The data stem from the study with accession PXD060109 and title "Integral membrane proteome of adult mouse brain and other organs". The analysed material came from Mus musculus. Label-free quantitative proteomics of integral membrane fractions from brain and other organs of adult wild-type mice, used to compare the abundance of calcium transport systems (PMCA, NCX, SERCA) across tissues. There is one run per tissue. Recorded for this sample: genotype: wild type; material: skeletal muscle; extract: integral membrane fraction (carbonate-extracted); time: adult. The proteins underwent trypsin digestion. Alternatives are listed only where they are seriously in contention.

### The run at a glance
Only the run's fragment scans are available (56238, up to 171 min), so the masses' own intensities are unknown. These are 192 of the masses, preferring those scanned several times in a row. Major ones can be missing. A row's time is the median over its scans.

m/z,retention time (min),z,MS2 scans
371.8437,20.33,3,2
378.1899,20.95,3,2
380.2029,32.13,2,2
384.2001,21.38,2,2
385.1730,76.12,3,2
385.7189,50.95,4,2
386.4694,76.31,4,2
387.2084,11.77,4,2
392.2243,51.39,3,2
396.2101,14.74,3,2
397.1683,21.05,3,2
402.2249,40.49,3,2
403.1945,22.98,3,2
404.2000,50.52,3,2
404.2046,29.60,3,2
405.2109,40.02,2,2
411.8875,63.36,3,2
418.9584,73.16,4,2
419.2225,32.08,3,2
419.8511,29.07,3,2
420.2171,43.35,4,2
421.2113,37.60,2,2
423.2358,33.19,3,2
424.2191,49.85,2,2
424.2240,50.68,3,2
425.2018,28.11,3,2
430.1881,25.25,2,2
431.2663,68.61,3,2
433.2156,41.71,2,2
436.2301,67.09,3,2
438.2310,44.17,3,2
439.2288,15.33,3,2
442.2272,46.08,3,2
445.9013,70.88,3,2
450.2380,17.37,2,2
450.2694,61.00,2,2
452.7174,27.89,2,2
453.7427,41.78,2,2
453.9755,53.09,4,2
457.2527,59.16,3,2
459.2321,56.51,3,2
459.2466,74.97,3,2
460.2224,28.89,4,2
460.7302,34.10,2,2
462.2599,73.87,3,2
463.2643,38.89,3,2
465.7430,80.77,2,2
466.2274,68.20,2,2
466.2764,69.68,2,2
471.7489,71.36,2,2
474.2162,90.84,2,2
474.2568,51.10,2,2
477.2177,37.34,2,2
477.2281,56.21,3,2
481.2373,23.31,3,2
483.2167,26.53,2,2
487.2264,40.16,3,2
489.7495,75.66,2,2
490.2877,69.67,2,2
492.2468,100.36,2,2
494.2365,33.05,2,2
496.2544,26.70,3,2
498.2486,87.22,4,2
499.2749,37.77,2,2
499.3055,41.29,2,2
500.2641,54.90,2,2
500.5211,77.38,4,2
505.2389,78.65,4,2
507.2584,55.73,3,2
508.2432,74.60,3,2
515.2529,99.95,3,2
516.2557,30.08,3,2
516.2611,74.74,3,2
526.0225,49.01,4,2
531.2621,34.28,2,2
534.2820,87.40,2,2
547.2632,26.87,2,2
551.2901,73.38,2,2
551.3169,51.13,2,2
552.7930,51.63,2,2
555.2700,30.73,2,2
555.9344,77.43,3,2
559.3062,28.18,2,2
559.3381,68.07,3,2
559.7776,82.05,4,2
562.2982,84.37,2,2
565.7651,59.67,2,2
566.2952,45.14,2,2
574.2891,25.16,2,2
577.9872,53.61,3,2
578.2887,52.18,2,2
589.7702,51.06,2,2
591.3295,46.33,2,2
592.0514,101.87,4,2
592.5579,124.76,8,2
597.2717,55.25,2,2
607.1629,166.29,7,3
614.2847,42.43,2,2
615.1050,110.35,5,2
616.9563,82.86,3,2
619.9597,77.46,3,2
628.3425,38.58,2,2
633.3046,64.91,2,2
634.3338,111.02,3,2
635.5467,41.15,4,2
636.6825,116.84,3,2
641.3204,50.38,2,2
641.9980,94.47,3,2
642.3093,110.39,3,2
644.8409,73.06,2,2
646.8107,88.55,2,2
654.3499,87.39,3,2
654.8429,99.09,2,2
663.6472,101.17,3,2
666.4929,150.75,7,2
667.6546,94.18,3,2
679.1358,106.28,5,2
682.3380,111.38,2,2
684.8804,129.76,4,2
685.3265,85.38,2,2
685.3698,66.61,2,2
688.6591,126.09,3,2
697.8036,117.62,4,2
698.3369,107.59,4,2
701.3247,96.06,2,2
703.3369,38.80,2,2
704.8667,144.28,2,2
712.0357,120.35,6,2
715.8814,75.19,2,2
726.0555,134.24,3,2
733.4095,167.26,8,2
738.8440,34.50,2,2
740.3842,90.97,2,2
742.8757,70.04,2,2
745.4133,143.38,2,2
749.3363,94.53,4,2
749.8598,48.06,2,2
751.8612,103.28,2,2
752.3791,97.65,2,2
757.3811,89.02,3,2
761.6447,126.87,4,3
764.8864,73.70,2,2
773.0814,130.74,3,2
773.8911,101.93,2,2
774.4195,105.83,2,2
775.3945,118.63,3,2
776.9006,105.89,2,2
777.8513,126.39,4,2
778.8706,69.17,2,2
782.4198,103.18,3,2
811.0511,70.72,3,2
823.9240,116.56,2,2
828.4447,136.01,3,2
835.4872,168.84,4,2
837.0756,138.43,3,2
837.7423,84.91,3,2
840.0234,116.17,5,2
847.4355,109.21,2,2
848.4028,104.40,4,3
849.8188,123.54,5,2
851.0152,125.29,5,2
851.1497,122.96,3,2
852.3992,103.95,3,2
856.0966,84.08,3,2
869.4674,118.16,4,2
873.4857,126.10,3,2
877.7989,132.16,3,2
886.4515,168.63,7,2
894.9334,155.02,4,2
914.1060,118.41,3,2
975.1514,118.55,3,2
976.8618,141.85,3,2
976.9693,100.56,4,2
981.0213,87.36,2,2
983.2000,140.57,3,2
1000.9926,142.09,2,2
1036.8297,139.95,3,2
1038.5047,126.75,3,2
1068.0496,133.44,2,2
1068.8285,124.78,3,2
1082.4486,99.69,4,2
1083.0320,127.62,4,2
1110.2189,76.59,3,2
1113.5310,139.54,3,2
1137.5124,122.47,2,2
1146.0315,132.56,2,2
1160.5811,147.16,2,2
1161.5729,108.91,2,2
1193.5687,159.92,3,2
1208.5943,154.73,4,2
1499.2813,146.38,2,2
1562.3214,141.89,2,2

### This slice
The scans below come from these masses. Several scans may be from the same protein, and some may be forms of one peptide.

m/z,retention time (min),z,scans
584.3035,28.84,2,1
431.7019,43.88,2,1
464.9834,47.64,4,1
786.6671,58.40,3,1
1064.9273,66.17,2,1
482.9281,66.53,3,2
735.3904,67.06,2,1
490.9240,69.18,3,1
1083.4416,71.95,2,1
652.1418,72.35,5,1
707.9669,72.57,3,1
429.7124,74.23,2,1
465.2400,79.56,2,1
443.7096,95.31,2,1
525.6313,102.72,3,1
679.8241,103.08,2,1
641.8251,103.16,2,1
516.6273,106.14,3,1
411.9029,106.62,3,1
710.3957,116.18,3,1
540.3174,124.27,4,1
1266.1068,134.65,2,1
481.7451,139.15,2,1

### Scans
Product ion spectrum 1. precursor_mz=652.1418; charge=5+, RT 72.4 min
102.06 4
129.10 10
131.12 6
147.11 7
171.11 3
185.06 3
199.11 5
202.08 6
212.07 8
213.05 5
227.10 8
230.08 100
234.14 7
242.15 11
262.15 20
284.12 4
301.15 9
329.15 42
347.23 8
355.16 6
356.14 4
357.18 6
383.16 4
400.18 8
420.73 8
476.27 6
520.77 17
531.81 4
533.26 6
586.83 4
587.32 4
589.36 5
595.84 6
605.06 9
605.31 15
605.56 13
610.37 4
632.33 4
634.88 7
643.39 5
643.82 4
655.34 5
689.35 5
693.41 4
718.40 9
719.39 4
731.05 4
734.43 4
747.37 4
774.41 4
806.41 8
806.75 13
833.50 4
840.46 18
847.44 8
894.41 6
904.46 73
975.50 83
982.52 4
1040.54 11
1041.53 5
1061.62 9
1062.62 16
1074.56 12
Labelled peaks: y(2) (262.15), y(5) (533.26), y(6) (632.33), y(7) (747.37), y(10) (1040.54), y(10) 2+ (520.77), y(20) 3+ (731.05), y(22) 3+ (806.41), b(5) (610.37), b(7) (840.46), b(7) 2+ (420.73), b(6)-H2O (693.41), Imm-E (102.06), y(22) 3+ 13C (806.75)
Putative peptide: KRPEVTEPEEVASEEKLHKPPVDVGVDSR
Reliability: good
Alternative assignments: none in contention
From: Monocarboxylate transporter 4 (Slc16a3, P57787)
Probable co-eluting peptide: DNVAGEELELSK [z=2] - y(1) (147.11), b(2) (230.08), y(2) (234.14), b(3) (329.15), y(3) (347.23), b(4) (400.18), y(4) (476.27), y(5) (589.36), y(6) (718.40), y(7) (847.44), y(8) (904.46), y(9) (975.50), y(10) (1074.56)

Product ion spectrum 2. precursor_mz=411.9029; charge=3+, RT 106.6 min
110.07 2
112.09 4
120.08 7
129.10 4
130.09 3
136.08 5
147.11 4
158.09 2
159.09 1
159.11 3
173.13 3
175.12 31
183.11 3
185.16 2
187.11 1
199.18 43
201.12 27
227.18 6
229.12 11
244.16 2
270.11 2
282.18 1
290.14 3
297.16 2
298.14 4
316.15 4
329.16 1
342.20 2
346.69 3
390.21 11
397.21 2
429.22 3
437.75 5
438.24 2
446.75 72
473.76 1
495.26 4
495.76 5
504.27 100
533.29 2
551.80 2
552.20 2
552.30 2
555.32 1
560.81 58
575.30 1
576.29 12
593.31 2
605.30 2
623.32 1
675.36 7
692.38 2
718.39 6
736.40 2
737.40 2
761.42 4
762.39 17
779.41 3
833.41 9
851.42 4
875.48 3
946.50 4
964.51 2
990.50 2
Labelled peaks: y(1) (175.12), y(2) (290.14), y(4) (593.31), y(4) 2+ (297.16), y(5) (692.38), y(5) 2+ (346.69), y(6) (779.41), y(6) 2+ (390.21), y(7) 2+ (446.75), y(8) 2+ (504.27), y(9) 2+ (560.81), b(2) (227.18), b(3) (342.20), y(1)-NH3 (158.09), y(3)-NH3 (429.22), y(4)-H2O (575.30), y(4)-NH3 (576.29), y(5)-NH3 (675.36), y(6)-NH3 (762.39), y(7)-NH3 (875.48), y(7)-H2O 2+ (437.75), y(7)-NH3 2+ (438.24), y(8)-NH3 (990.50), y(8)-H2O 2+ (495.26), y(8)-NH3 2+ (495.76), y(9)-H2O 2+ (551.80), y(9)-NH3 2+ (552.30), a(2) (199.18), internal-SV-CO (159.11), internal-LS-CO (173.13), internal-LS-H2O (183.11), internal-SV (187.11), internal-LS (201.12), internal-LD (229.12), internal-DLS-H2O (298.14), internal-DLS (316.15), Imm-R-NH3 (112.09), Imm-F (120.08)
Putative peptide: LLDLSVFRDR
Reliability: firm
Alternative assignments: none in contention
From: Monocarboxylate transporter 4 (Slc16a3, P57787)

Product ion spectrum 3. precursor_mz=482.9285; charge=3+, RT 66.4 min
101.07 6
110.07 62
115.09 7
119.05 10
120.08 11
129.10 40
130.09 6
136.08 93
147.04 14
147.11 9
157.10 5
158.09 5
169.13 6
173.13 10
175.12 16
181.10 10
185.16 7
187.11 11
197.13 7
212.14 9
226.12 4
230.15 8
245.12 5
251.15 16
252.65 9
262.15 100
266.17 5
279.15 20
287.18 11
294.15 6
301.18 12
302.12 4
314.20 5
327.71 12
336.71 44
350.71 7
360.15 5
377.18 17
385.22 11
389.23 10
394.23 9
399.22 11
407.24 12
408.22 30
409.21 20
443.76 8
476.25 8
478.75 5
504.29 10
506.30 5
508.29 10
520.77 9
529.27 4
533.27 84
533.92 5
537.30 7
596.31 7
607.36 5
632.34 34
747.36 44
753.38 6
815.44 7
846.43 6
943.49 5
Against scan 1, this peptide measures about 1809.91 Da lighter. Shared peaks include scan 1's y(2), y(5), y(6), y(7) and y(10) 2+.
Labelled peaks: y(1) (175.12), y(2) (262.15), y(3) (377.18), y(4) (476.25), y(5) (533.27), y(6) (632.34), y(7) (747.36), y(8) (846.43), y(9) (943.49), y(10) 2+ (520.77), b(2) (279.15), b(3) (407.24), b(4) (504.29), b(4) 2+ (252.65), b(5) 2+ (301.18), b(6) 2+ (350.71), b(7) (815.44), b(7) 2+ (408.22), y(1)-NH3 (158.09), y(2)-NH3 (245.12), y(3)-NH3 (360.15), b(3)-H2O (389.23), b(7)-H2O 2+ (399.22), a(2) (251.15), internal-VG-CO (129.10), internal-VG (157.10), internal-PV-CO (169.13), internal-PV (197.13), internal-PPVD (409.21), Imm-H (110.07)
Putative peptide: [+27.9949]-LHKPPVDVGVDSR
Reliability: good
Alternative assignments: none in contention
From: Monocarboxylate transporter 4 (Slc16a3, P57787)

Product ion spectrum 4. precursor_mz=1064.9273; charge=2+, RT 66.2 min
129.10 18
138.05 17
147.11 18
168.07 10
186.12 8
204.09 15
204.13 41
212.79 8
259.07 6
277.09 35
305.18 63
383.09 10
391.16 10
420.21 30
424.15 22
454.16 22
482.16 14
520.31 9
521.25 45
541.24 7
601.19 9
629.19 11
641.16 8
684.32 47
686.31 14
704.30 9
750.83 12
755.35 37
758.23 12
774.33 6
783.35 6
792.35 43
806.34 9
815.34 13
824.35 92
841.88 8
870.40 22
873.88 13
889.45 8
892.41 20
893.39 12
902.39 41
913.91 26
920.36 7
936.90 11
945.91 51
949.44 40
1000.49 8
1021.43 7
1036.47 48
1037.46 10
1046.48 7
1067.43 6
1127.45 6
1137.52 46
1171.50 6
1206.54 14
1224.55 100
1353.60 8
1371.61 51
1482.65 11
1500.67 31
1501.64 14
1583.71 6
Labelled peaks: y(1) (147.11), y(2) (204.13), y(3) (305.18), y(4) (420.21), y(5) (521.25), y(6) (684.32), y(7) (755.35), y(8) (892.41), y(9) (949.44), y(10) (1036.47), y(11) (1137.52), y(12) (1224.55), y(13) (1371.61), y(13) 2+ (686.31), y(14) (1500.67), y(14) 2+ (750.83), y(15) 2+ (824.35), y(16) 2+ (873.88), y(17) 2+ (902.39), y(18) 2+ (945.91), b(4) (383.09), b(5) (482.16), b(6) (629.19), b(7) (758.23), y(1)-H2O (129.10), y(2)-H2O (186.12), y(12)-H2O (1206.54), y(13)-H2O (1353.60), y(14)-H2O (1482.65), y(15)-CH4SO 2+ (792.35), y(15)-H2O 2+ (815.34), y(16)-CH4SO 2+ (841.88), y(17)-CH4SO 2+ (870.40), y(17)-H2O 2+ (893.39), y(18)-CH4SO 2+ (913.91), y(18)-H2O 2+ (936.90), a(5) (454.16), a(6) (601.19), internal-M[+15.9949]E-H2O (259.07), internal-M[+15.9949]E (277.09), internal-SGVM[+15.9949] (391.16), internal-M[+15.9949]EF (424.15)
Putative peptide: SC[+47.9847]SGVM[+15.9949]EFSTSGHAYTDTGK
Reliability: good
Alternative assignments: none in contention
From: a variant or close relative of Non-selective voltage-gated ion channel VDAC3 (Vdac3, Q60931)

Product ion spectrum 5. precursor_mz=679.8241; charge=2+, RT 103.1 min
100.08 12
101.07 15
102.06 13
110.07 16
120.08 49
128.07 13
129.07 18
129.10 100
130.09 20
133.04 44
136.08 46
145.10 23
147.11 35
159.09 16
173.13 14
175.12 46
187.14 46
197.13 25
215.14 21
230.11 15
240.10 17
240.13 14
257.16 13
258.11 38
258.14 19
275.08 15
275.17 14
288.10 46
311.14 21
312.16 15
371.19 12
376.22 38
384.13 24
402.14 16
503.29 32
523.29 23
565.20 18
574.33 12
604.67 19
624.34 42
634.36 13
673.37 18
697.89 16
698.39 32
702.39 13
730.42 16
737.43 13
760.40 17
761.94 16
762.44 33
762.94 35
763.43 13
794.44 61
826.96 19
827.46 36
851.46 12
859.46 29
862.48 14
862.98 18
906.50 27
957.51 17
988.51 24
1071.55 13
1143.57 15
Labelled peaks: y(1) (147.11), y(2) (275.17), y(3) (376.22), y(4) (523.29), y(5) (624.34), y(7) (794.44), y(8) (957.51), y(9) (1071.55), b(1) (128.07), b(2) (288.10), b(3) (402.14), b(4) (565.20), y(1)-H2O (129.10), y(1)-NH3 (130.09), y(2)-H2O (257.16), y(2)-NH3 (258.14), b(3)-H2O (384.13), a(1) (100.08), Imm-Q (101.07), Imm-F (120.08), Imm-C(cam) (133.04), Imm-Y (136.08)
Putative peptide: [+27.9949]-VC[+57.0215]NYGLTFTQK
Reliability: good
Alternative assignments: none in contention
From: Non-selective voltage-gated ion channel VDAC3 (Vdac3, Q60931)

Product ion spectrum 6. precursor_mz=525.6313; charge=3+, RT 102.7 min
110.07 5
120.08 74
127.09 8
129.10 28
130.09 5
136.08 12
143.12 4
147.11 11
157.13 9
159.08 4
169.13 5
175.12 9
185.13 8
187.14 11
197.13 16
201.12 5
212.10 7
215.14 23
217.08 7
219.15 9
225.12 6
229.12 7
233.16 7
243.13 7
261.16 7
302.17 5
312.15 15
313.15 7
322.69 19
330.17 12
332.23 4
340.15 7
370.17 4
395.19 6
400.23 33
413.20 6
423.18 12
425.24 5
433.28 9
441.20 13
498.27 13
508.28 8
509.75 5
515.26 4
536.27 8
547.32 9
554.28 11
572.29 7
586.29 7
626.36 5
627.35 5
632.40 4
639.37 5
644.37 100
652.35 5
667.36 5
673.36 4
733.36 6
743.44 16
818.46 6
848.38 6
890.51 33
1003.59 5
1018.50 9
Labelled peaks: y(1) (147.11), y(3) (332.23), y(4) (433.28), y(5) (547.32), y(6) (644.37), y(6) 2+ (322.69), y(7) (743.44), y(8) (890.51), y(9) (1003.59), b(2) (243.13), b(5) (572.29), y(1)-H2O (129.10), y(1)-NH3 (130.09), y(6)-H2O (626.36), y(6)-NH3 (627.35), b(2)-H2O (225.12), b(5)-H2O (554.28), b(6)-H2O (667.36), a(2) (215.14), internal-TG (159.08), internal-VP-CO (169.13), internal-VP (197.13), internal-LD-CO (201.12), internal-PN (212.10), internal-DT (217.08), internal-LD (229.12), internal-IF-CO (233.16), internal-IF (261.16), internal-TLD-H2O (312.15), internal-PNT (313.15), internal-TLD (330.17), internal-PNTG (370.17), internal-PNTGK (498.27), Imm-F (120.08)
Putative peptide: [+27.9949]-LTLDTIFVPNTGKK
Reliability: tentative
Alternative assignments: LTLDT[+27.9949]IFVPNTGKK (speculative)
Positional isomers that this scan does not fully resolve.
From: Non-selective voltage-gated ion channel VDAC3 (Vdac3, Q60931), if the peptide is right

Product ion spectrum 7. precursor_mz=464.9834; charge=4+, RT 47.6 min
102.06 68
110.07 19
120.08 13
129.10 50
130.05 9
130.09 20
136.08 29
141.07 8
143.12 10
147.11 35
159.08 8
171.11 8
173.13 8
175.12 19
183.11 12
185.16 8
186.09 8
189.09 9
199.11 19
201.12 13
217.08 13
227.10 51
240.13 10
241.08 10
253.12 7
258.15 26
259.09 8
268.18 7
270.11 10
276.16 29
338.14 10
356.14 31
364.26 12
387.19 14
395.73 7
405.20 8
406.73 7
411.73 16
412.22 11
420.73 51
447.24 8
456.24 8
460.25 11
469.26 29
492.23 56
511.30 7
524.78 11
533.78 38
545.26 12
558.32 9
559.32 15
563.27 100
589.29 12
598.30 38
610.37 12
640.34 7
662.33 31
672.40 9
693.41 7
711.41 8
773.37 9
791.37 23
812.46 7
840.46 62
Compared with scan 1, the neutral mass is about 1399.77 Da lighter. The peaks in common include scan 1's b(5), b(7) and b(7) 2+.
Labelled peaks: y(1) (147.11), y(2) (276.16), y(3) (405.20), y(4) (492.23), y(5) (563.27), y(6) (662.33), y(7) (791.37), b(4) (511.30), b(5) (610.37), b(6) (711.41), b(7) (840.46), b(7) 2+ (420.73), b(8) 2+ (469.26), b(9) 2+ (533.78), b(10) 2+ (598.30), y(1)-H2O (129.10), y(1)-NH3 (130.09), y(2)-H2O (258.15), y(3)-H2O (387.19), y(5)-H2O (545.26), y(7)-H2O (773.37), b(2)-NH3 (268.18), b(6)-H2O (693.41), b(7)-H2O 2+ (411.73), b(7)-NH3 2+ (412.22), b(8)-H2O 2+ (460.25), b(9)-H2O 2+ (524.78), b(10)-H2O 2+ (589.29), a(7) (812.46), internal-AS-H2O (141.07), internal-VA-CO (143.12), internal-AS (159.08), internal-VA (171.11), internal-VT-CO (173.13), internal-VT-H2O (183.11), internal-SE-CO (189.09), internal-PE-CO (199.11), internal-VT (201.12), internal-SE (217.08), internal-PE (227.10), internal-EE-H2O (241.08), internal-EE (259.09), internal-EPE-H2O (338.14), internal-EPE (356.14), Imm-E (102.06)
Putative peptide: KRPEVTEPEEVASEEK
Reliability: good
Alternative assignments: none in contention
From: Monocarboxylate transporter 4 (Slc16a3, P57787)

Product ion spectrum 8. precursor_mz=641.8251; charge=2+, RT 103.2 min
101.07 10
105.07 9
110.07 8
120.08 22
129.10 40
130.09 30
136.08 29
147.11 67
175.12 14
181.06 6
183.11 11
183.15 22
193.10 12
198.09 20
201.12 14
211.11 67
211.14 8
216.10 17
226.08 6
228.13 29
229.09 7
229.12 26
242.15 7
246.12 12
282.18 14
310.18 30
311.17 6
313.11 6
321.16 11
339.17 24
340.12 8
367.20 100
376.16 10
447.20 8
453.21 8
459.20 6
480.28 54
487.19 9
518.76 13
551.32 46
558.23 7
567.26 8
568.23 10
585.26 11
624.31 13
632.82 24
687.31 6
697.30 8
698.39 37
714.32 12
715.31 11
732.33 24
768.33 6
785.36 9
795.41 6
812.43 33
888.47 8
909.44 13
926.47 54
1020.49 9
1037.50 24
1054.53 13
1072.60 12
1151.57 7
Labelled peaks: y(1) (147.11), y(2) (310.18), y(3) (367.20), y(4) (480.28), y(5) (551.32), y(6) (698.39), y(7) (812.43), y(8) (926.47), y(9) (1054.53), b(2) (229.12), b(5) (585.26), b(6) (732.33), y(1)-H2O (129.10), y(1)-NH3 (130.09), y(7)-NH3 (795.41), y(8)-NH3 (909.44), y(9)-NH3 (1037.50), b(2)-H2O (211.11), b(3)-H2O (339.17), b(4)-H2O (453.21), b(5)-NH3 (568.23), b(6)-H2O (714.32), b(6)-NH3 (715.31), b(7)-H2O (785.36), a(2) (201.12), p-H2O 2+ (632.82), internal-SQ-H2O (198.09), internal-SQ (216.10), internal-NN (229.09), internal-ALG (242.15), internal-NNF (376.16), internal-NNFA (447.20), Imm-Q (101.07), Imm-F (120.08), Imm-Y (136.08)
Putative peptide: [+27.9949]-LSQNNFALGYK
Reliability: fair
Alternative assignments: LS[+27.9949]QNNFALGYK (speculative)
Positional isomers that this scan does not fully resolve.
From: Non-selective voltage-gated ion channel VDAC3 (Vdac3, Q60931)

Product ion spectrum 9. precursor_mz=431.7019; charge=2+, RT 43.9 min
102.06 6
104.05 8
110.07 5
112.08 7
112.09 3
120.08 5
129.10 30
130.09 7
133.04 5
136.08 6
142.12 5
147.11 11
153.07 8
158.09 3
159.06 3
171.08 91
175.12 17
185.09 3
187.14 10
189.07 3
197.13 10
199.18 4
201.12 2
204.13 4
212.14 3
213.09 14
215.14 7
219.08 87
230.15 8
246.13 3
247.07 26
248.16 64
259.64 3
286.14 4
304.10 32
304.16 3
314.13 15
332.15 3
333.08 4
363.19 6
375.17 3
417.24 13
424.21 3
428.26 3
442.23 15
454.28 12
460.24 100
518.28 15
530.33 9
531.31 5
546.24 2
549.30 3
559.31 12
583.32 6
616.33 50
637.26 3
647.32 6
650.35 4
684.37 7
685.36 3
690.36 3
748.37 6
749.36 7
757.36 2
Labelled peaks: y(1) (147.11), y(2) (248.16), y(3) (363.19), y(4) (460.24), y(5) (559.31), y(6) (616.33), b(2) (247.07), b(3) (304.10), y(1)-H2O (129.10), y(1)-NH3 (130.09), y(2)-H2O (230.15), y(4)-H2O (442.23), a(2) (219.08), internal-PD-CO (185.09), internal-MG (189.07), internal-VP (197.13), internal-PD (213.09), internal-PDT (314.13), Imm-M (104.05)
Putative peptide: DMGVPDTK
Reliability: firm
Alternative assignments: none in contention
From: Monocarboxylate transporter 4 (Slc16a3, P57787)

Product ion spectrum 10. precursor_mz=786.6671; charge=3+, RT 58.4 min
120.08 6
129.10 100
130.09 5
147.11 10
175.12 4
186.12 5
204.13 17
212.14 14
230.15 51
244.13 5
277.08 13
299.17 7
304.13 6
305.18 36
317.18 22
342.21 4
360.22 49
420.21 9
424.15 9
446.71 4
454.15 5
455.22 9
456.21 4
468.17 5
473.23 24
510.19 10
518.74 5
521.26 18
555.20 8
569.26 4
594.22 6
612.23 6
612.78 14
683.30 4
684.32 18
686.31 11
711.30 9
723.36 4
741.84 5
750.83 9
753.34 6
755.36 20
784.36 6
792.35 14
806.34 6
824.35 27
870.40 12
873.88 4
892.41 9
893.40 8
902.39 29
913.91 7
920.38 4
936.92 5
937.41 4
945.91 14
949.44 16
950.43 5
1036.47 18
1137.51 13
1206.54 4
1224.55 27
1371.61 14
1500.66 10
Relative to scan 4, this peptide measures about 229.14 Da heavier. The peaks in common include that scan's y(13), y(13) 2+, y(14), y(14) 2+, y(15) 2+, y(16) 2+, y(17) 2+ and y(18) 2+. Moved by the same mass: that scan's b(4) to 612.23 (b(6) here), b(5) to 711.30 (b(7) here).
Labelled peaks: y(1) (147.11), y(2) (204.13), y(3) (305.18), y(4) (420.21), y(5) (521.26), y(6) (684.32), y(7) (755.36), y(8) (892.41), y(8) 2+ (446.71), y(9) (949.44), y(10) (1036.47), y(10) 2+ (518.74), y(11) (1137.51), y(11) 2+ (569.26), y(12) (1224.55), y(12) 2+ (612.78), y(13) (1371.61), y(13) 2+ (686.31), y(14) (1500.66), y(14) 2+ (750.83), y(15) 2+ (824.35), y(16) 2+ (873.88), y(17) 2+ (902.39), y(18) 2+ (945.91), b(2) (230.15), b(3) (317.18), b(4) (468.17), b(5) (555.20), b(6) (612.23), b(7) (711.30), y(1)-H2O (129.10), y(1)-NH3 (130.09), y(2)-H2O (186.12), y(12)-H2O (1206.54), y(15)-CH4SO 2+ (792.35), y(17)-CH4SO 2+ (870.40), y(18)-CH4SO 2+ (913.91), b(2)-H2O (212.14), b(3)-H2O (299.17), b(6)-H2O (594.22), a(7) (683.30), internal-SGV (244.13), internal-M[+15.9949]E (277.08), internal-GVM[+15.9949] (304.13), internal-M[+15.9949]EF (424.15), Imm-F (120.08)
Putative peptide: TKSC[+47.9847]SGVM[+15.9949]EFSTSGHAYTDTGK
Reliability: good
Alternative assignments: none in contention
From: a variant or close relative of Non-selective voltage-gated ion channel VDAC3 (Vdac3, Q60931)

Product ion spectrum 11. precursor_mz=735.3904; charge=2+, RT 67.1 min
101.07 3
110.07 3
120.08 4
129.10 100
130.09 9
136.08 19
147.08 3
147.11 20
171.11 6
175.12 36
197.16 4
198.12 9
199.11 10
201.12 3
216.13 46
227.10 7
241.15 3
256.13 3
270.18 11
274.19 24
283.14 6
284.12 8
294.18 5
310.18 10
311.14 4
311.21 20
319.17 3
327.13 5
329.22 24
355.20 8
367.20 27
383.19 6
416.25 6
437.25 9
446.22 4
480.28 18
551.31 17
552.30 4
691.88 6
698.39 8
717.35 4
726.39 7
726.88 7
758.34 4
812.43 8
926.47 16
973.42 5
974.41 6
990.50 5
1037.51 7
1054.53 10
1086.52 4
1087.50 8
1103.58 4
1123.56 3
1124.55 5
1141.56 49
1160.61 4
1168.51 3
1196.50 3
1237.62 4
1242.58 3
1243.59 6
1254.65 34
Labelled peaks: y(1) (147.11), y(2) (310.18), y(3) (367.20), y(4) (480.28), y(5) (551.31), y(6) (698.39), y(7) (812.43), y(8) (926.47), y(9) (1054.53), y(10) (1141.56), y(11) (1254.65), y(12) 2+ (691.88), b(2) (216.13), b(3) (329.22), b(4) (416.25), b(9) (990.50), b(10) (1103.58), b(11) (1160.61), y(1)-H2O (129.10), y(1)-NH3 (130.09), y(9)-NH3 (1037.51), y(10)-H2O (1123.56), y(11)-NH3 (1237.62), b(2)-H2O (198.12), b(2)-NH3 (199.11), b(3)-H2O (311.21), p-H2O 2+ (726.39), p-NH3 2+ (726.88), internal-LG (171.11), internal-LS (201.12), Imm-Q (101.07), Imm-F (120.08), Imm-Y (136.08)
Putative peptide: SKLSQNNFALGYK
Reliability: firm
Alternative assignments: none in contention
From: Non-selective voltage-gated ion channel VDAC3 (Vdac3, Q60931)

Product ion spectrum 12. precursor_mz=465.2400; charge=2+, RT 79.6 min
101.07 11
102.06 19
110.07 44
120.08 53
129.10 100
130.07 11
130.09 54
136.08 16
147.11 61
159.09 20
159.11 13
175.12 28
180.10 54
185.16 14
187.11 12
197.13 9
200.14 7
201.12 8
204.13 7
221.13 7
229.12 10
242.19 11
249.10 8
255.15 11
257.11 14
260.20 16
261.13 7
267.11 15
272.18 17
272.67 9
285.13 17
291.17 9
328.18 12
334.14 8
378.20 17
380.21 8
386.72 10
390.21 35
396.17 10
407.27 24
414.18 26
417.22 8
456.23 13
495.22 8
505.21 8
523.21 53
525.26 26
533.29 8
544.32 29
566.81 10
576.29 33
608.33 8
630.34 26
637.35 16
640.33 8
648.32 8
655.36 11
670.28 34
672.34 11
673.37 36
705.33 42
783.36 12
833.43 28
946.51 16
Labelled peaks: y(1) (147.11), y(2) (260.20), y(3) (407.27), y(4) (544.32), y(4) 2+ (272.67), y(5) (673.37), y(6) 2+ (386.72), b(2) (257.11), b(4) (523.21), b(5) (670.28), b(6) (783.36), y(1)-H2O (129.10), y(1)-NH3 (130.09), y(2)-H2O (242.19), y(5)-H2O (655.36), y(5)-H2O 2+ (328.18), b(4)-H2O (505.21), a(2) (229.12), p-H2O 2+ (456.23), internal-EHF-H2O (396.17), internal-EHF (414.18), Imm-E (102.06), Imm-H (110.07), Imm-F (120.08)
Putative peptide: [+27.9949]-EVEHFLK
Reliability: good
Alternative assignments: none in contention
From: Monocarboxylate transporter 4 (Slc16a3, P57787) (or a close relative)

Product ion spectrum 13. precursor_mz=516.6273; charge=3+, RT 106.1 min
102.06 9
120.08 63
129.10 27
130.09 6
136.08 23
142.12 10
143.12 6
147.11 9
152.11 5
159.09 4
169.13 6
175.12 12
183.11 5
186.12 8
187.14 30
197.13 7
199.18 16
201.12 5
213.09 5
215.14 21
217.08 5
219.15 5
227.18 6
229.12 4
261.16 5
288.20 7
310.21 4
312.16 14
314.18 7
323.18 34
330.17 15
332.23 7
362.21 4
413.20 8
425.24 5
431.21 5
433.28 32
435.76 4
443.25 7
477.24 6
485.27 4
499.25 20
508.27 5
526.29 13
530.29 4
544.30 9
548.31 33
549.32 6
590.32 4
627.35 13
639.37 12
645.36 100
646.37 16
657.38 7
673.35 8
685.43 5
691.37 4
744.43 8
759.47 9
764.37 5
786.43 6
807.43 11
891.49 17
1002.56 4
Labelled peaks: y(1) (147.11), y(3) (332.23), y(4) (433.28), y(5) (548.31), y(6) (645.36), y(6) 2+ (323.18), y(7) (744.43), y(8) (891.49), b(2) (215.14), b(4) (443.25), b(5) (544.30), b(6) (657.38), y(1)-H2O (129.10), y(1)-NH3 (130.09), y(5)-H2O (530.29), y(6)-H2O (627.35), y(6)-H2O 2+ (314.18), b(2)-H2O (197.13), b(3)-H2O (310.21), b(4)-H2O (425.24), b(5)-H2O (526.29), b(6)-H2O (639.37), b(7)-H2O (786.43), a(2) (187.14), internal-GK (186.12), internal-LD-CO (201.12), internal-PN[+0.9840] (213.09), internal-DT (217.08), internal-LD (229.12), internal-IF (261.16), internal-VPN[+0.9840] (312.16), internal-TLD (330.17), internal-TIF (362.21), internal-VPN[+0.9840]T (413.20), internal-TLDT (431.21), internal-PN[+0.9840]TGK (499.25), Imm-F (120.08)
Putative peptide: LTLDTIFVPN[+0.9840]TGKK
Reliability: firm
Alternative assignments: none in contention
From: Non-selective voltage-gated ion channel VDAC3 (Vdac3, Q60931)

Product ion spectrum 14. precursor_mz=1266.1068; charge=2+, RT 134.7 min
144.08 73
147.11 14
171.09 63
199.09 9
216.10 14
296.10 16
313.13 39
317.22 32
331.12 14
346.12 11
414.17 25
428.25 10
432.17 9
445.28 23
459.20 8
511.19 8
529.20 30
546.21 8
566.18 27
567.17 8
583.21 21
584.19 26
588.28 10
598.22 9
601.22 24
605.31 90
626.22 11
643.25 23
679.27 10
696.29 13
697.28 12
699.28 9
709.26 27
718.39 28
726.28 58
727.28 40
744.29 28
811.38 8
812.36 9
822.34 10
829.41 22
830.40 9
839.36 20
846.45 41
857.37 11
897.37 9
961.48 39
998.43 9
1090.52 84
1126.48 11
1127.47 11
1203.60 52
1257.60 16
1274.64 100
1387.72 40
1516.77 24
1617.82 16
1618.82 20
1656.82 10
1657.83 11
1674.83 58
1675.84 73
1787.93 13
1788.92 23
Labelled peaks: no ion series assigned
Putative peptide: none found

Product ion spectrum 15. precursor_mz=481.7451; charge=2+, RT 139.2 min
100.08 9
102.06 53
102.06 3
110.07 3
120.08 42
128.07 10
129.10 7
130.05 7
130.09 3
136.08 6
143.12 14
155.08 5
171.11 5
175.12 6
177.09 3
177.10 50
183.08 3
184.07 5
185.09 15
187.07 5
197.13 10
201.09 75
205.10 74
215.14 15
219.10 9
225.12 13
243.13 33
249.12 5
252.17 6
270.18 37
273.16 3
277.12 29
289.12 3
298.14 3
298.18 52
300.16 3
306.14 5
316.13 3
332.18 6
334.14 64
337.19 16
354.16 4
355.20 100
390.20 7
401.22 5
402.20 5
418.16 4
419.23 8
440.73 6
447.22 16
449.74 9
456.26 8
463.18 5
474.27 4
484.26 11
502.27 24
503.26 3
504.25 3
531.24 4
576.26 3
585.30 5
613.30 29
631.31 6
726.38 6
Labelled peaks: y(2) (219.10), y(3) (332.18), b(1) (128.07), b(2) (185.09), b(3) (298.18), b(4) (355.20), b(5) (502.27), b(6) (631.31), y(2)-H2O (201.09), b(4)-H2O (337.19), b(5)-H2O (484.26), b(6)-H2O (613.30), b(7)-H2O (726.38), a(1) (100.08), a(3) (270.18), a(5) (474.27), internal-GL-CO (143.12), internal-GL (171.11), internal-GF-CO (177.10), internal-GF (205.10), internal-EL-CO (215.14), internal-EL-H2O (225.12), internal-EL (243.13), internal-FE-CO (249.12), internal-FE (277.12), internal-GFE-H2O (316.13), internal-GFE (334.14), internal-FEL (390.20), internal-LGFE (447.22), Imm-E (102.06), Imm-F (120.08)
Putative peptide: [+27.9949]-VGLGFELEA
Reliability: good
Alternative assignments: none in contention
From: Non-selective voltage-gated ion channel VDAC3 (Vdac3, Q60931)

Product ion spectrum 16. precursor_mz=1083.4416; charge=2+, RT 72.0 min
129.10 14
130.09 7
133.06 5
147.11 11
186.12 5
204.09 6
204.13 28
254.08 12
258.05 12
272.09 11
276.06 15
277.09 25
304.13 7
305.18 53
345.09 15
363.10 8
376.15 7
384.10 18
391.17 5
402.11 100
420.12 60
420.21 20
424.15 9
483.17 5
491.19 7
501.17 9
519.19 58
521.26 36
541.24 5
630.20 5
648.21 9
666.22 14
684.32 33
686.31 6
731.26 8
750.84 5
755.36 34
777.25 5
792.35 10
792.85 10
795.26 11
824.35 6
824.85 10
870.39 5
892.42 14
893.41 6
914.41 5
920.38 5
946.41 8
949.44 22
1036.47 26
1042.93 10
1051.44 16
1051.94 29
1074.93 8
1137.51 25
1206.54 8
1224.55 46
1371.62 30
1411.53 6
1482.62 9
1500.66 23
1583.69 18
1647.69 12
Relative to scan 4, this peptide measures about 37.03 Da heavier. Recurring here: that scan's y(10), y(11), y(12), y(13), y(13) 2+, y(14), y(14) 2+ and y(15) 2+. Shifted by that mass: that scan's b(4) to 420.12, b(5) to 519.19, b(6) to 666.22, b(7) to 795.26.
Labelled peaks: y(1) (147.11), y(2) (204.13), y(3) (305.18), y(4) (420.21), y(5) (521.26), y(6) (684.32), y(7) (755.36), y(8) (892.42), y(9) (949.44), y(10) (1036.47), y(11) (1137.51), y(12) (1224.55), y(13) (1371.62), y(13) 2+ (686.31), y(14) (1500.66), y(14) 2+ (750.84), y(15) (1647.69), y(15) 2+ (824.35), b(2) (276.06), b(3) (363.10), b(4) (420.12), b(5) (519.19), b(6) (666.22), b(7) (795.26), b(13) (1411.53), y(1)-H2O (129.10), y(1)-NH3 (130.09), y(2)-H2O (186.12), y(12)-H2O (1206.54), y(15)-CH4SO (1583.69), y(15)-CH4SO 2+ (792.35), b(2)-H2O (258.05), b(3)-H2O (345.09), b(4)-H2O (402.11), b(5)-H2O (501.17), b(6)-H2O (648.21), b(7)-CH4SO (731.26), b(7)-H2O (777.25), a(5) (491.19), p-CH4SO 2+ (1051.44), p-NH3 2+ (1074.93), internal-M[+15.9949]E (277.09), internal-GVM[+15.9949] (304.13), internal-VM[+15.9949]E (376.15), internal-SGVM[+15.9949] (391.17), internal-M[+15.9949]EF (424.15), y(15)-CH4SO 2+ 13C (792.85), y(15) 2+ 13C (824.85), p-CH4SO 2+ 13C (1051.94)
Putative peptide: [+27.9949]-SC[+57.0215]SGVM[+15.9949]EFSTSGHAYTDTGK
Reliability: good
Alternative assignments: none in contention
From: a variant or close relative of Non-selective voltage-gated ion channel VDAC3 (Vdac3, Q60931)

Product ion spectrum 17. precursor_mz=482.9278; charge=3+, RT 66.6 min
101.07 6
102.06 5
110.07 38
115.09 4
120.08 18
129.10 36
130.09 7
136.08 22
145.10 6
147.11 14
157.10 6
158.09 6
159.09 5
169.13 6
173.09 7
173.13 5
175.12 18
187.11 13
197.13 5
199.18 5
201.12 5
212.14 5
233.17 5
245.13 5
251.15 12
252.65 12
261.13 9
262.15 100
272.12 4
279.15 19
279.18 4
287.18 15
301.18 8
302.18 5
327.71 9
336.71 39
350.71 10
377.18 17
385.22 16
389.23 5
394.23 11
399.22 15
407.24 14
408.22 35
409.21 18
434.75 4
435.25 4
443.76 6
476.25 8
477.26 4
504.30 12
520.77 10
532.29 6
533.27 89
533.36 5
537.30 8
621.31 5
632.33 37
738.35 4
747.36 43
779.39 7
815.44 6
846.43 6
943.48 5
Same precursor as scan 3 and at about the same time. The peaks in common include scan 3's y(3), y(4), y(5), y(6), y(7), y(8), y(9) and y(10) 2+.
Labelled peaks: y(1) (175.12), y(2) (262.15), y(3) (377.18), y(4) (476.25), y(5) (533.27), y(6) (632.33), y(7) (747.36), y(8) (846.43), y(9) (943.48), y(10) 2+ (520.77), b(2) (279.15), b(3) (407.24), b(4) (504.30), b(4) 2+ (252.65), b(5) 2+ (301.18), b(6) 2+ (350.71), b(7) (815.44), b(7) 2+ (408.22), y(1)-NH3 (158.09), y(2)-NH3 (245.13), b(2)-H2O (261.13), b(3)-H2O (389.23), b(7)-H2O 2+ (399.22), a(2) (251.15), internal-VG-CO (129.10), internal-VG (157.10), internal-PV-CO (169.13), internal-PV (197.13), internal-DVG (272.12), internal-PPVD (409.21), Imm-H (110.07)
Putative peptide: [+27.9949]-LHKPPVDVGVDSR
Reliability: good
Alternative assignments: none in contention
From: Monocarboxylate transporter 4 (Slc16a3, P57787)

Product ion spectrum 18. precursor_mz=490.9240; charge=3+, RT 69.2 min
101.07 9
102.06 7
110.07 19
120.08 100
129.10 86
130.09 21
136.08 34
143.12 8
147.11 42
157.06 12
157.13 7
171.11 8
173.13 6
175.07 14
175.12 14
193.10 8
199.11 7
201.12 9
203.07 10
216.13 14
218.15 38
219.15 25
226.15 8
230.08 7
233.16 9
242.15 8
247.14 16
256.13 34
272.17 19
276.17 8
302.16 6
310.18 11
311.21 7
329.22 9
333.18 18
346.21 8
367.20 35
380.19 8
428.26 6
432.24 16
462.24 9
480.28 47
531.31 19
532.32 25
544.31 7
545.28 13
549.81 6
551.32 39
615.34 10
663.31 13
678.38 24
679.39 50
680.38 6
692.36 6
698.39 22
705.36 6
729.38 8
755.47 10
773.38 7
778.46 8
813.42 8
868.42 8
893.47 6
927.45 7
Relative to scan 11, the neutral mass is about 0.98 Da heavier. Shared peaks include scan 11's b(2), b(3), y(1), y(2), y(3), y(4), y(5) and y(6). Moved by the same mass: that scan's y(7) to 813.42, y(8) to 927.45.
Labelled peaks: y(1) (147.11), y(2) (310.18), y(3) (367.20), y(4) (480.28), y(5) (551.32), y(5) 2+ (276.17), y(6) (698.39), y(7) (813.42), y(8) (927.45), b(2) (216.13), b(3) (329.22), b(5) (544.31), b(7) (773.38), y(1)-H2O (129.10), y(1)-NH3 (130.09), b(2)-NH3 (199.11), b(3)-H2O (311.21), internal-ALG (242.15), Imm-Q (101.07), Imm-F (120.08), Imm-Y (136.08)
Putative peptide: SKLSQNN[+0.9840]FALGYK
Reliability: good
Alternative assignments: SKLSQN[+0.9840]NFALGYK (speculative)
Positional isomers that this scan does not fully resolve.
From: Non-selective voltage-gated ion channel VDAC3 (Vdac3, Q60931)

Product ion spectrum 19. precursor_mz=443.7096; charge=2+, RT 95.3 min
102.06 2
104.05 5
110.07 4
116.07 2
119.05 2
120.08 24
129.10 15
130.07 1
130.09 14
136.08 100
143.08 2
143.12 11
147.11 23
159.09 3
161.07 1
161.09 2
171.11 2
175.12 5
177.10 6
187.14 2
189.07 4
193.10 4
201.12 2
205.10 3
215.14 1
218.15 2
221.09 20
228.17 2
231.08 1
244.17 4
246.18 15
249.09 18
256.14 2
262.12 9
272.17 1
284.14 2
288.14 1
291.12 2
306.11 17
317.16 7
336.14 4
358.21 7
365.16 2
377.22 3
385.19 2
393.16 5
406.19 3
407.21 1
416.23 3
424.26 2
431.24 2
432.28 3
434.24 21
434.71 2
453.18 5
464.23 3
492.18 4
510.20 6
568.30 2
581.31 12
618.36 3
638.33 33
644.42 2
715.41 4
Labelled peaks: y(1) (147.11), y(2) (246.18), y(3) (377.22), y(4) (434.24), y(5) (581.31), y(6) (638.33), b(2) (249.09), b(3) (306.11), b(4) (453.18), b(5) (510.20), y(1)-H2O (129.10), y(1)-NH3 (130.09), y(2)-H2O (228.17), b(2)-H2O (231.08), a(2) (221.09), p-H2O 2+ (434.71), internal-GM-CO (161.07), internal-GF-CO (177.10), internal-GM (189.07), internal-GF (205.10), internal-GFG (262.12), internal-GMV (288.14), internal-FGM (336.14), internal-GFGM (393.16), Imm-M (104.05), Imm-F (120.08), Imm-Y (136.08)
Putative peptide: [+27.9949]-GYGFGMVK
Reliability: good
Alternative assignments: none in contention
From: Non-selective voltage-gated ion channel VDAC3 (Vdac3, Q60931)

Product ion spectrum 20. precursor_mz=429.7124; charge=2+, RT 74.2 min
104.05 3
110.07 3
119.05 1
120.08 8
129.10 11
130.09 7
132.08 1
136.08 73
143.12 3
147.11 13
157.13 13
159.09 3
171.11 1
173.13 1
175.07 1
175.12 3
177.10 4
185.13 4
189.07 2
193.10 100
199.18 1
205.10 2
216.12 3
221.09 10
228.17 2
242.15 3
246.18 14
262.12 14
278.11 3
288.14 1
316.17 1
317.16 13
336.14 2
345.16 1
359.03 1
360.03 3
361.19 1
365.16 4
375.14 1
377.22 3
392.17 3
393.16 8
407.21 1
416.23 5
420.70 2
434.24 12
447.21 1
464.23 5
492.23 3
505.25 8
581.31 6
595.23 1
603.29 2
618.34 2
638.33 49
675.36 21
Relative to scan 19, the neutral mass is about 27.99 Da lighter. Recurring here: scan 19's y(1), y(2), y(3), y(4), y(5) and y(6). Shifted by that mass: scan 19's b(2) to 221.09, b(3) to 278.11.
Labelled peaks: y(1) (147.11), y(2) (246.18), y(3) (377.22), y(4) (434.24), y(5) (581.31), y(6) (638.33), b(2) (221.09), b(3) (278.11), y(1)-H2O (129.10), y(1)-NH3 (130.09), y(2)-H2O (228.17), b(6)-H2O (595.23), a(2) (193.10), p-H2O 2+ (420.70), internal-GF-CO (177.10), internal-GM (189.07), internal-GF (205.10), internal-GFG (262.12), internal-GMV (288.14), internal-FGM (336.14), internal-GFGM (393.16), Imm-M (104.05), Imm-F (120.08), Imm-Y (136.08)
Putative peptide: GYGFGMVK
Reliability: firm
Alternative assignments: none in contention
From: Non-selective voltage-gated ion channel VDAC3 (Vdac3, Q60931)
Probable co-eluting peptide: ALGLLC[+57.0215]GR [z=2] - y(1) (175.12), b(2) (185.13), b(3) (242.15), y(3) (392.17), y(4) (505.25), y(5) (618.34), y(6) (675.36)

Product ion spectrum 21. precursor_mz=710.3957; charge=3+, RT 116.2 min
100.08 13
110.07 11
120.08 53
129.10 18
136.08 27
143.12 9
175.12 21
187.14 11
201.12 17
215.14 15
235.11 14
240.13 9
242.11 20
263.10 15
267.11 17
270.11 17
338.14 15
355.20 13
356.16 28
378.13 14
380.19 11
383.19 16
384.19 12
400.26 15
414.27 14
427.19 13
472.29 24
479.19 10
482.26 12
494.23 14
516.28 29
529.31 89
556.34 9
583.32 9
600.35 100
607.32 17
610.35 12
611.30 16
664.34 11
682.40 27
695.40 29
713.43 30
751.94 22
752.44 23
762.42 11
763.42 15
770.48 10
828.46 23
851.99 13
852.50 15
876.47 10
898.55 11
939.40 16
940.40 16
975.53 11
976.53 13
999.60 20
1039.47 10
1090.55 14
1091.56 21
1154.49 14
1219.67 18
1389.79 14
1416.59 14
Labelled peaks: y(4) (400.26), y(7) (770.48), y(8) (898.55), y(9) (999.60), y(11) (1219.67), y(11) 2+ (610.35), y(13) (1389.79), y(13) 2+ (695.40), y(14) 2+ (751.94), y(16) 2+ (851.99), b(2) (242.11), b(3) (356.16), b(4) (427.19), y(1)-H2O (129.10), b(3)-H2O (338.14), a(1) (100.08), Imm-Y (136.08), y(14) 2+ 13C (752.44), y(16) 2+ 13C (852.50)
Putative peptide: [+27.9949]-VNNASLIGLGYTQTLRPGVK
Reliability: good
Alternative assignments: none in contention
From: Non-selective voltage-gated ion channel VDAC3 (Vdac3, Q60931)

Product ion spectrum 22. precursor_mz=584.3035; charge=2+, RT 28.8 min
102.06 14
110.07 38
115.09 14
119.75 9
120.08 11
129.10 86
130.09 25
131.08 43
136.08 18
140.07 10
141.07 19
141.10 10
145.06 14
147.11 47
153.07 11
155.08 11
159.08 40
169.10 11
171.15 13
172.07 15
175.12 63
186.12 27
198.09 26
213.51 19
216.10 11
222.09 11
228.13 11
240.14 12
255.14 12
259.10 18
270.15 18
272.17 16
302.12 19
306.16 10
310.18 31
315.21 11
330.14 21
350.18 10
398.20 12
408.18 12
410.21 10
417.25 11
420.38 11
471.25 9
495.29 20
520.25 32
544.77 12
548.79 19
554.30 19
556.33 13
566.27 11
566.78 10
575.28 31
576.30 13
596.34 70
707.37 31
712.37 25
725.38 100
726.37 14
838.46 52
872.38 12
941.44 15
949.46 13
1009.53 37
Labelled peaks: y(1) (147.11), y(2) (310.18), y(3) (495.29), y(4) (596.34), y(5) (725.38), y(6) (838.46), y(8) (1009.53), y(9) 2+ (548.79), b(2) (159.08), b(3) (216.10), b(4) (330.14), y(1)-H2O (129.10), y(1)-NH3 (130.09), y(5)-H2O (707.37), b(2)-H2O (141.07), b(3)-H2O (198.09), a(2) (131.08), internal-SG (145.06), internal-GN (172.07), internal-NL (228.13), internal-SGN (259.10), Imm-E (102.06), Imm-Y (136.08)
Putative peptide: ASGNLETK[+57.0215]YK
Reliability: good
Alternative assignments: none in contention
From: Non-selective voltage-gated ion channel VDAC3 (Vdac3, Q60931)

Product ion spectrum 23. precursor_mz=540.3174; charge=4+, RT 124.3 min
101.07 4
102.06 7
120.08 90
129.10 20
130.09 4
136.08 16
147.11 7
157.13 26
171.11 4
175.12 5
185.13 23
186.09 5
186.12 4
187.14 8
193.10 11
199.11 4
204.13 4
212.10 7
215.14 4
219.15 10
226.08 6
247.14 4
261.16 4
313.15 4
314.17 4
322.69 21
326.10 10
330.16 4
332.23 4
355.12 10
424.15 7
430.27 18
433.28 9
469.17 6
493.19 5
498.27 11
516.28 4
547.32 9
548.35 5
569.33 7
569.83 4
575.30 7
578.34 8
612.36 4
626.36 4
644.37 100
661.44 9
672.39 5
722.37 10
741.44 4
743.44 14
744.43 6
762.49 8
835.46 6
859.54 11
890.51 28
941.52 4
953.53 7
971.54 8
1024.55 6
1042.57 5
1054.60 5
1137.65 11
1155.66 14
Relative to scan 13, the neutral mass is about 610.38 Da heavier. The peaks in common include scan 13's y(1), y(3) and y(4).
Labelled peaks: y(1) (147.11), y(3) (332.23), y(4) (433.28), y(5) (547.32), y(6) (644.37), y(6) 2+ (322.69), y(7) (743.44), y(8) (890.51), b(2) (185.13), b(3) (314.17), b(6) (612.36), b(11) (1155.66), b(11) 2+ (578.34), y(1)-H2O (129.10), y(1)-NH3 (130.09), y(6)-H2O (626.36), b(11)-H2O (1137.65), b(11)-H2O 2+ (569.33), b(11)-NH3 2+ (569.83), a(2) (157.13), internal-GL (171.11), internal-GK (186.12), internal-LT-CO (187.14), internal-PN (212.10), internal-LT (215.14), internal-FV-CO (219.15), internal-FV (247.14), internal-IF (261.16), internal-PNT (313.15), internal-TLD (330.16), internal-PNTGK (498.27), Imm-E (102.06), Imm-F (120.08)
Putative peptide: LAEGLKLTLDTIFVPNTGKK
Reliability: firm
Alternative assignments: none in contention
From: Non-selective voltage-gated ion channel VDAC3 (Vdac3, Q60931)

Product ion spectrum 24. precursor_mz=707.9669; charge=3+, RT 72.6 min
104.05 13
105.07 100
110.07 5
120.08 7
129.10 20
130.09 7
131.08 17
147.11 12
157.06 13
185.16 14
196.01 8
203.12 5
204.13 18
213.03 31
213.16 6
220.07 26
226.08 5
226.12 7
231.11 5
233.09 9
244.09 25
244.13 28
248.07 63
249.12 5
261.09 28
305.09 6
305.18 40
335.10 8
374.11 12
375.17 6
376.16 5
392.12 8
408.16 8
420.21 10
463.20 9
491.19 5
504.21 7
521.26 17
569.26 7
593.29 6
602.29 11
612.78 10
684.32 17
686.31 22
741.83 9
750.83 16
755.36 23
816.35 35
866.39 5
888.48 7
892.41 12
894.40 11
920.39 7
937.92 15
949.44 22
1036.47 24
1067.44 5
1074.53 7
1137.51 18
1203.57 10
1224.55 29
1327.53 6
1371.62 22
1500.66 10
Compared with scan 4, this peptide measures about 6.96 Da lighter. Recurring here: that scan's y(9), y(10), y(11), y(12), y(13), y(13) 2+, y(14) and y(14) 2+.
Labelled peaks: y(1) (147.11), y(2) (204.13), y(3) (305.18), y(4) (420.21), y(5) (521.26), y(6) (684.32), y(7) (755.36), y(8) (892.41), y(9) (949.44), y(10) (1036.47), y(11) (1137.51), y(11) 2+ (569.26), y(12) (1224.55), y(12) 2+ (612.78), y(13) (1371.62), y(13) 2+ (686.31), y(14) (1500.66), y(14) 2+ (750.83), y(15) 2+ (816.35), y(17) 2+ (894.40), y(18) 2+ (937.92), b(2) (248.07), b(3) (335.10), b(4) (392.12), b(5) (491.19), y(1)-H2O (129.10), y(1)-NH3 (130.09), y(14)-H2O 2+ (741.83), b(4)-H2O (374.11), a(2) (220.07), a(5) (463.20), internal-VM-CO (203.12), internal-SGV-H2O (226.12), internal-VM (231.11), internal-ME-CO (233.09), internal-SGV (244.13), internal-ME (261.09), internal-C[+57.0215]SG (305.09), internal-SGVM (375.17), internal-MEF (408.16), Imm-M (104.05), Imm-H (110.07), Imm-F (120.08)
Putative peptide: SC[+57.0215]SGVMEFSTSGHAYTDTGK
Reliability: firm
Alternative assignments: none in contention
From: a variant or close relative of Non-selective voltage-gated ion channel VDAC3 (Vdac3, Q60931)

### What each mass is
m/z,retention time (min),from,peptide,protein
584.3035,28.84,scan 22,ASGNLETK[+57.0215]YK,Vdac3
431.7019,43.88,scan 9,DMGVPDTK,Slc16a3
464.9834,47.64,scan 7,KRPEVTEPEEVASEEK,Slc16a3
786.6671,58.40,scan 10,TKSC[+47.9847]SGVM[+15.9949]EFSTSGHAYTDTGK,a variant or close relative of Vdac3
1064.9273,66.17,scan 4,SC[+47.9847]SGVM[+15.9949]EFSTSGHAYTDTGK,a variant or close relative of Vdac3
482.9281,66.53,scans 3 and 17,[+27.9949]-LHKPPVDVGVDSR,Slc16a3
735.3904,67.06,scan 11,SKLSQNNFALGYK,Vdac3
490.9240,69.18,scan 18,SKLSQNN[+0.9840]FALGYK (site uncertain),Vdac3
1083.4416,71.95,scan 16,[+27.9949]-SC[+57.0215]SGVM[+15.9949]EFSTSGHAYTDTGK,a variant or close relative of Vdac3
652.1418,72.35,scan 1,KRPEVTEPEEVASEEKLHKPPVDVGVDSR,Slc16a3
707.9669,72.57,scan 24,SC[+57.0215]SGVMEFSTSGHAYTDTGK,a variant or close relative of Vdac3
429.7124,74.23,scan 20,GYGFGMVK,Vdac3
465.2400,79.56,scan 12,[+27.9949]-EVEHFLK,Slc16a3 (or a close relative)
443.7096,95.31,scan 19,[+27.9949]-GYGFGMVK,Vdac3
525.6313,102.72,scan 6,[+27.9949]-LTLDTIFVPNTGKK (uncertain),"Vdac3, if the peptide is right"
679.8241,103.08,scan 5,[+27.9949]-VC[+57.0215]NYGLTFTQK,Vdac3
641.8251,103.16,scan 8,[+27.9949]-LSQNNFALGYK (site uncertain),Vdac3
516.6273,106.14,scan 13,LTLDTIFVPN[+0.9840]TGKK,Vdac3
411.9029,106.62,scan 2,LLDLSVFRDR,Slc16a3
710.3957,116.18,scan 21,[+27.9949]-VNNASLIGLGYTQTLRPGVK,Vdac3
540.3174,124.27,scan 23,LAEGLKLTLDTIFVPNTGKK,Vdac3
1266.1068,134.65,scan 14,no label,-
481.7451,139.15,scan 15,[+27.9949]-VGLGFELEA,Vdac3

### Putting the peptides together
- Scans 1, 2, 3, 7, 9, 12 and 17: 6 peptides of Monocarboxylate transporter 4 (Slc16a3, P57787). These scans cover residues 221-230, 259-266 and 418-453 of its 470 residues. 1 of the peptides could also come from a close relative.
- Scans 4, 5, 8, 10, 11, 13, 15, 16, 18, 19, 20, 21, 22, 23 and 24: 11 peptides of Non-selective voltage-gated ion channel VDAC3 (Vdac3, Q60931) or of its close relatives. Scan 6 may belong here too.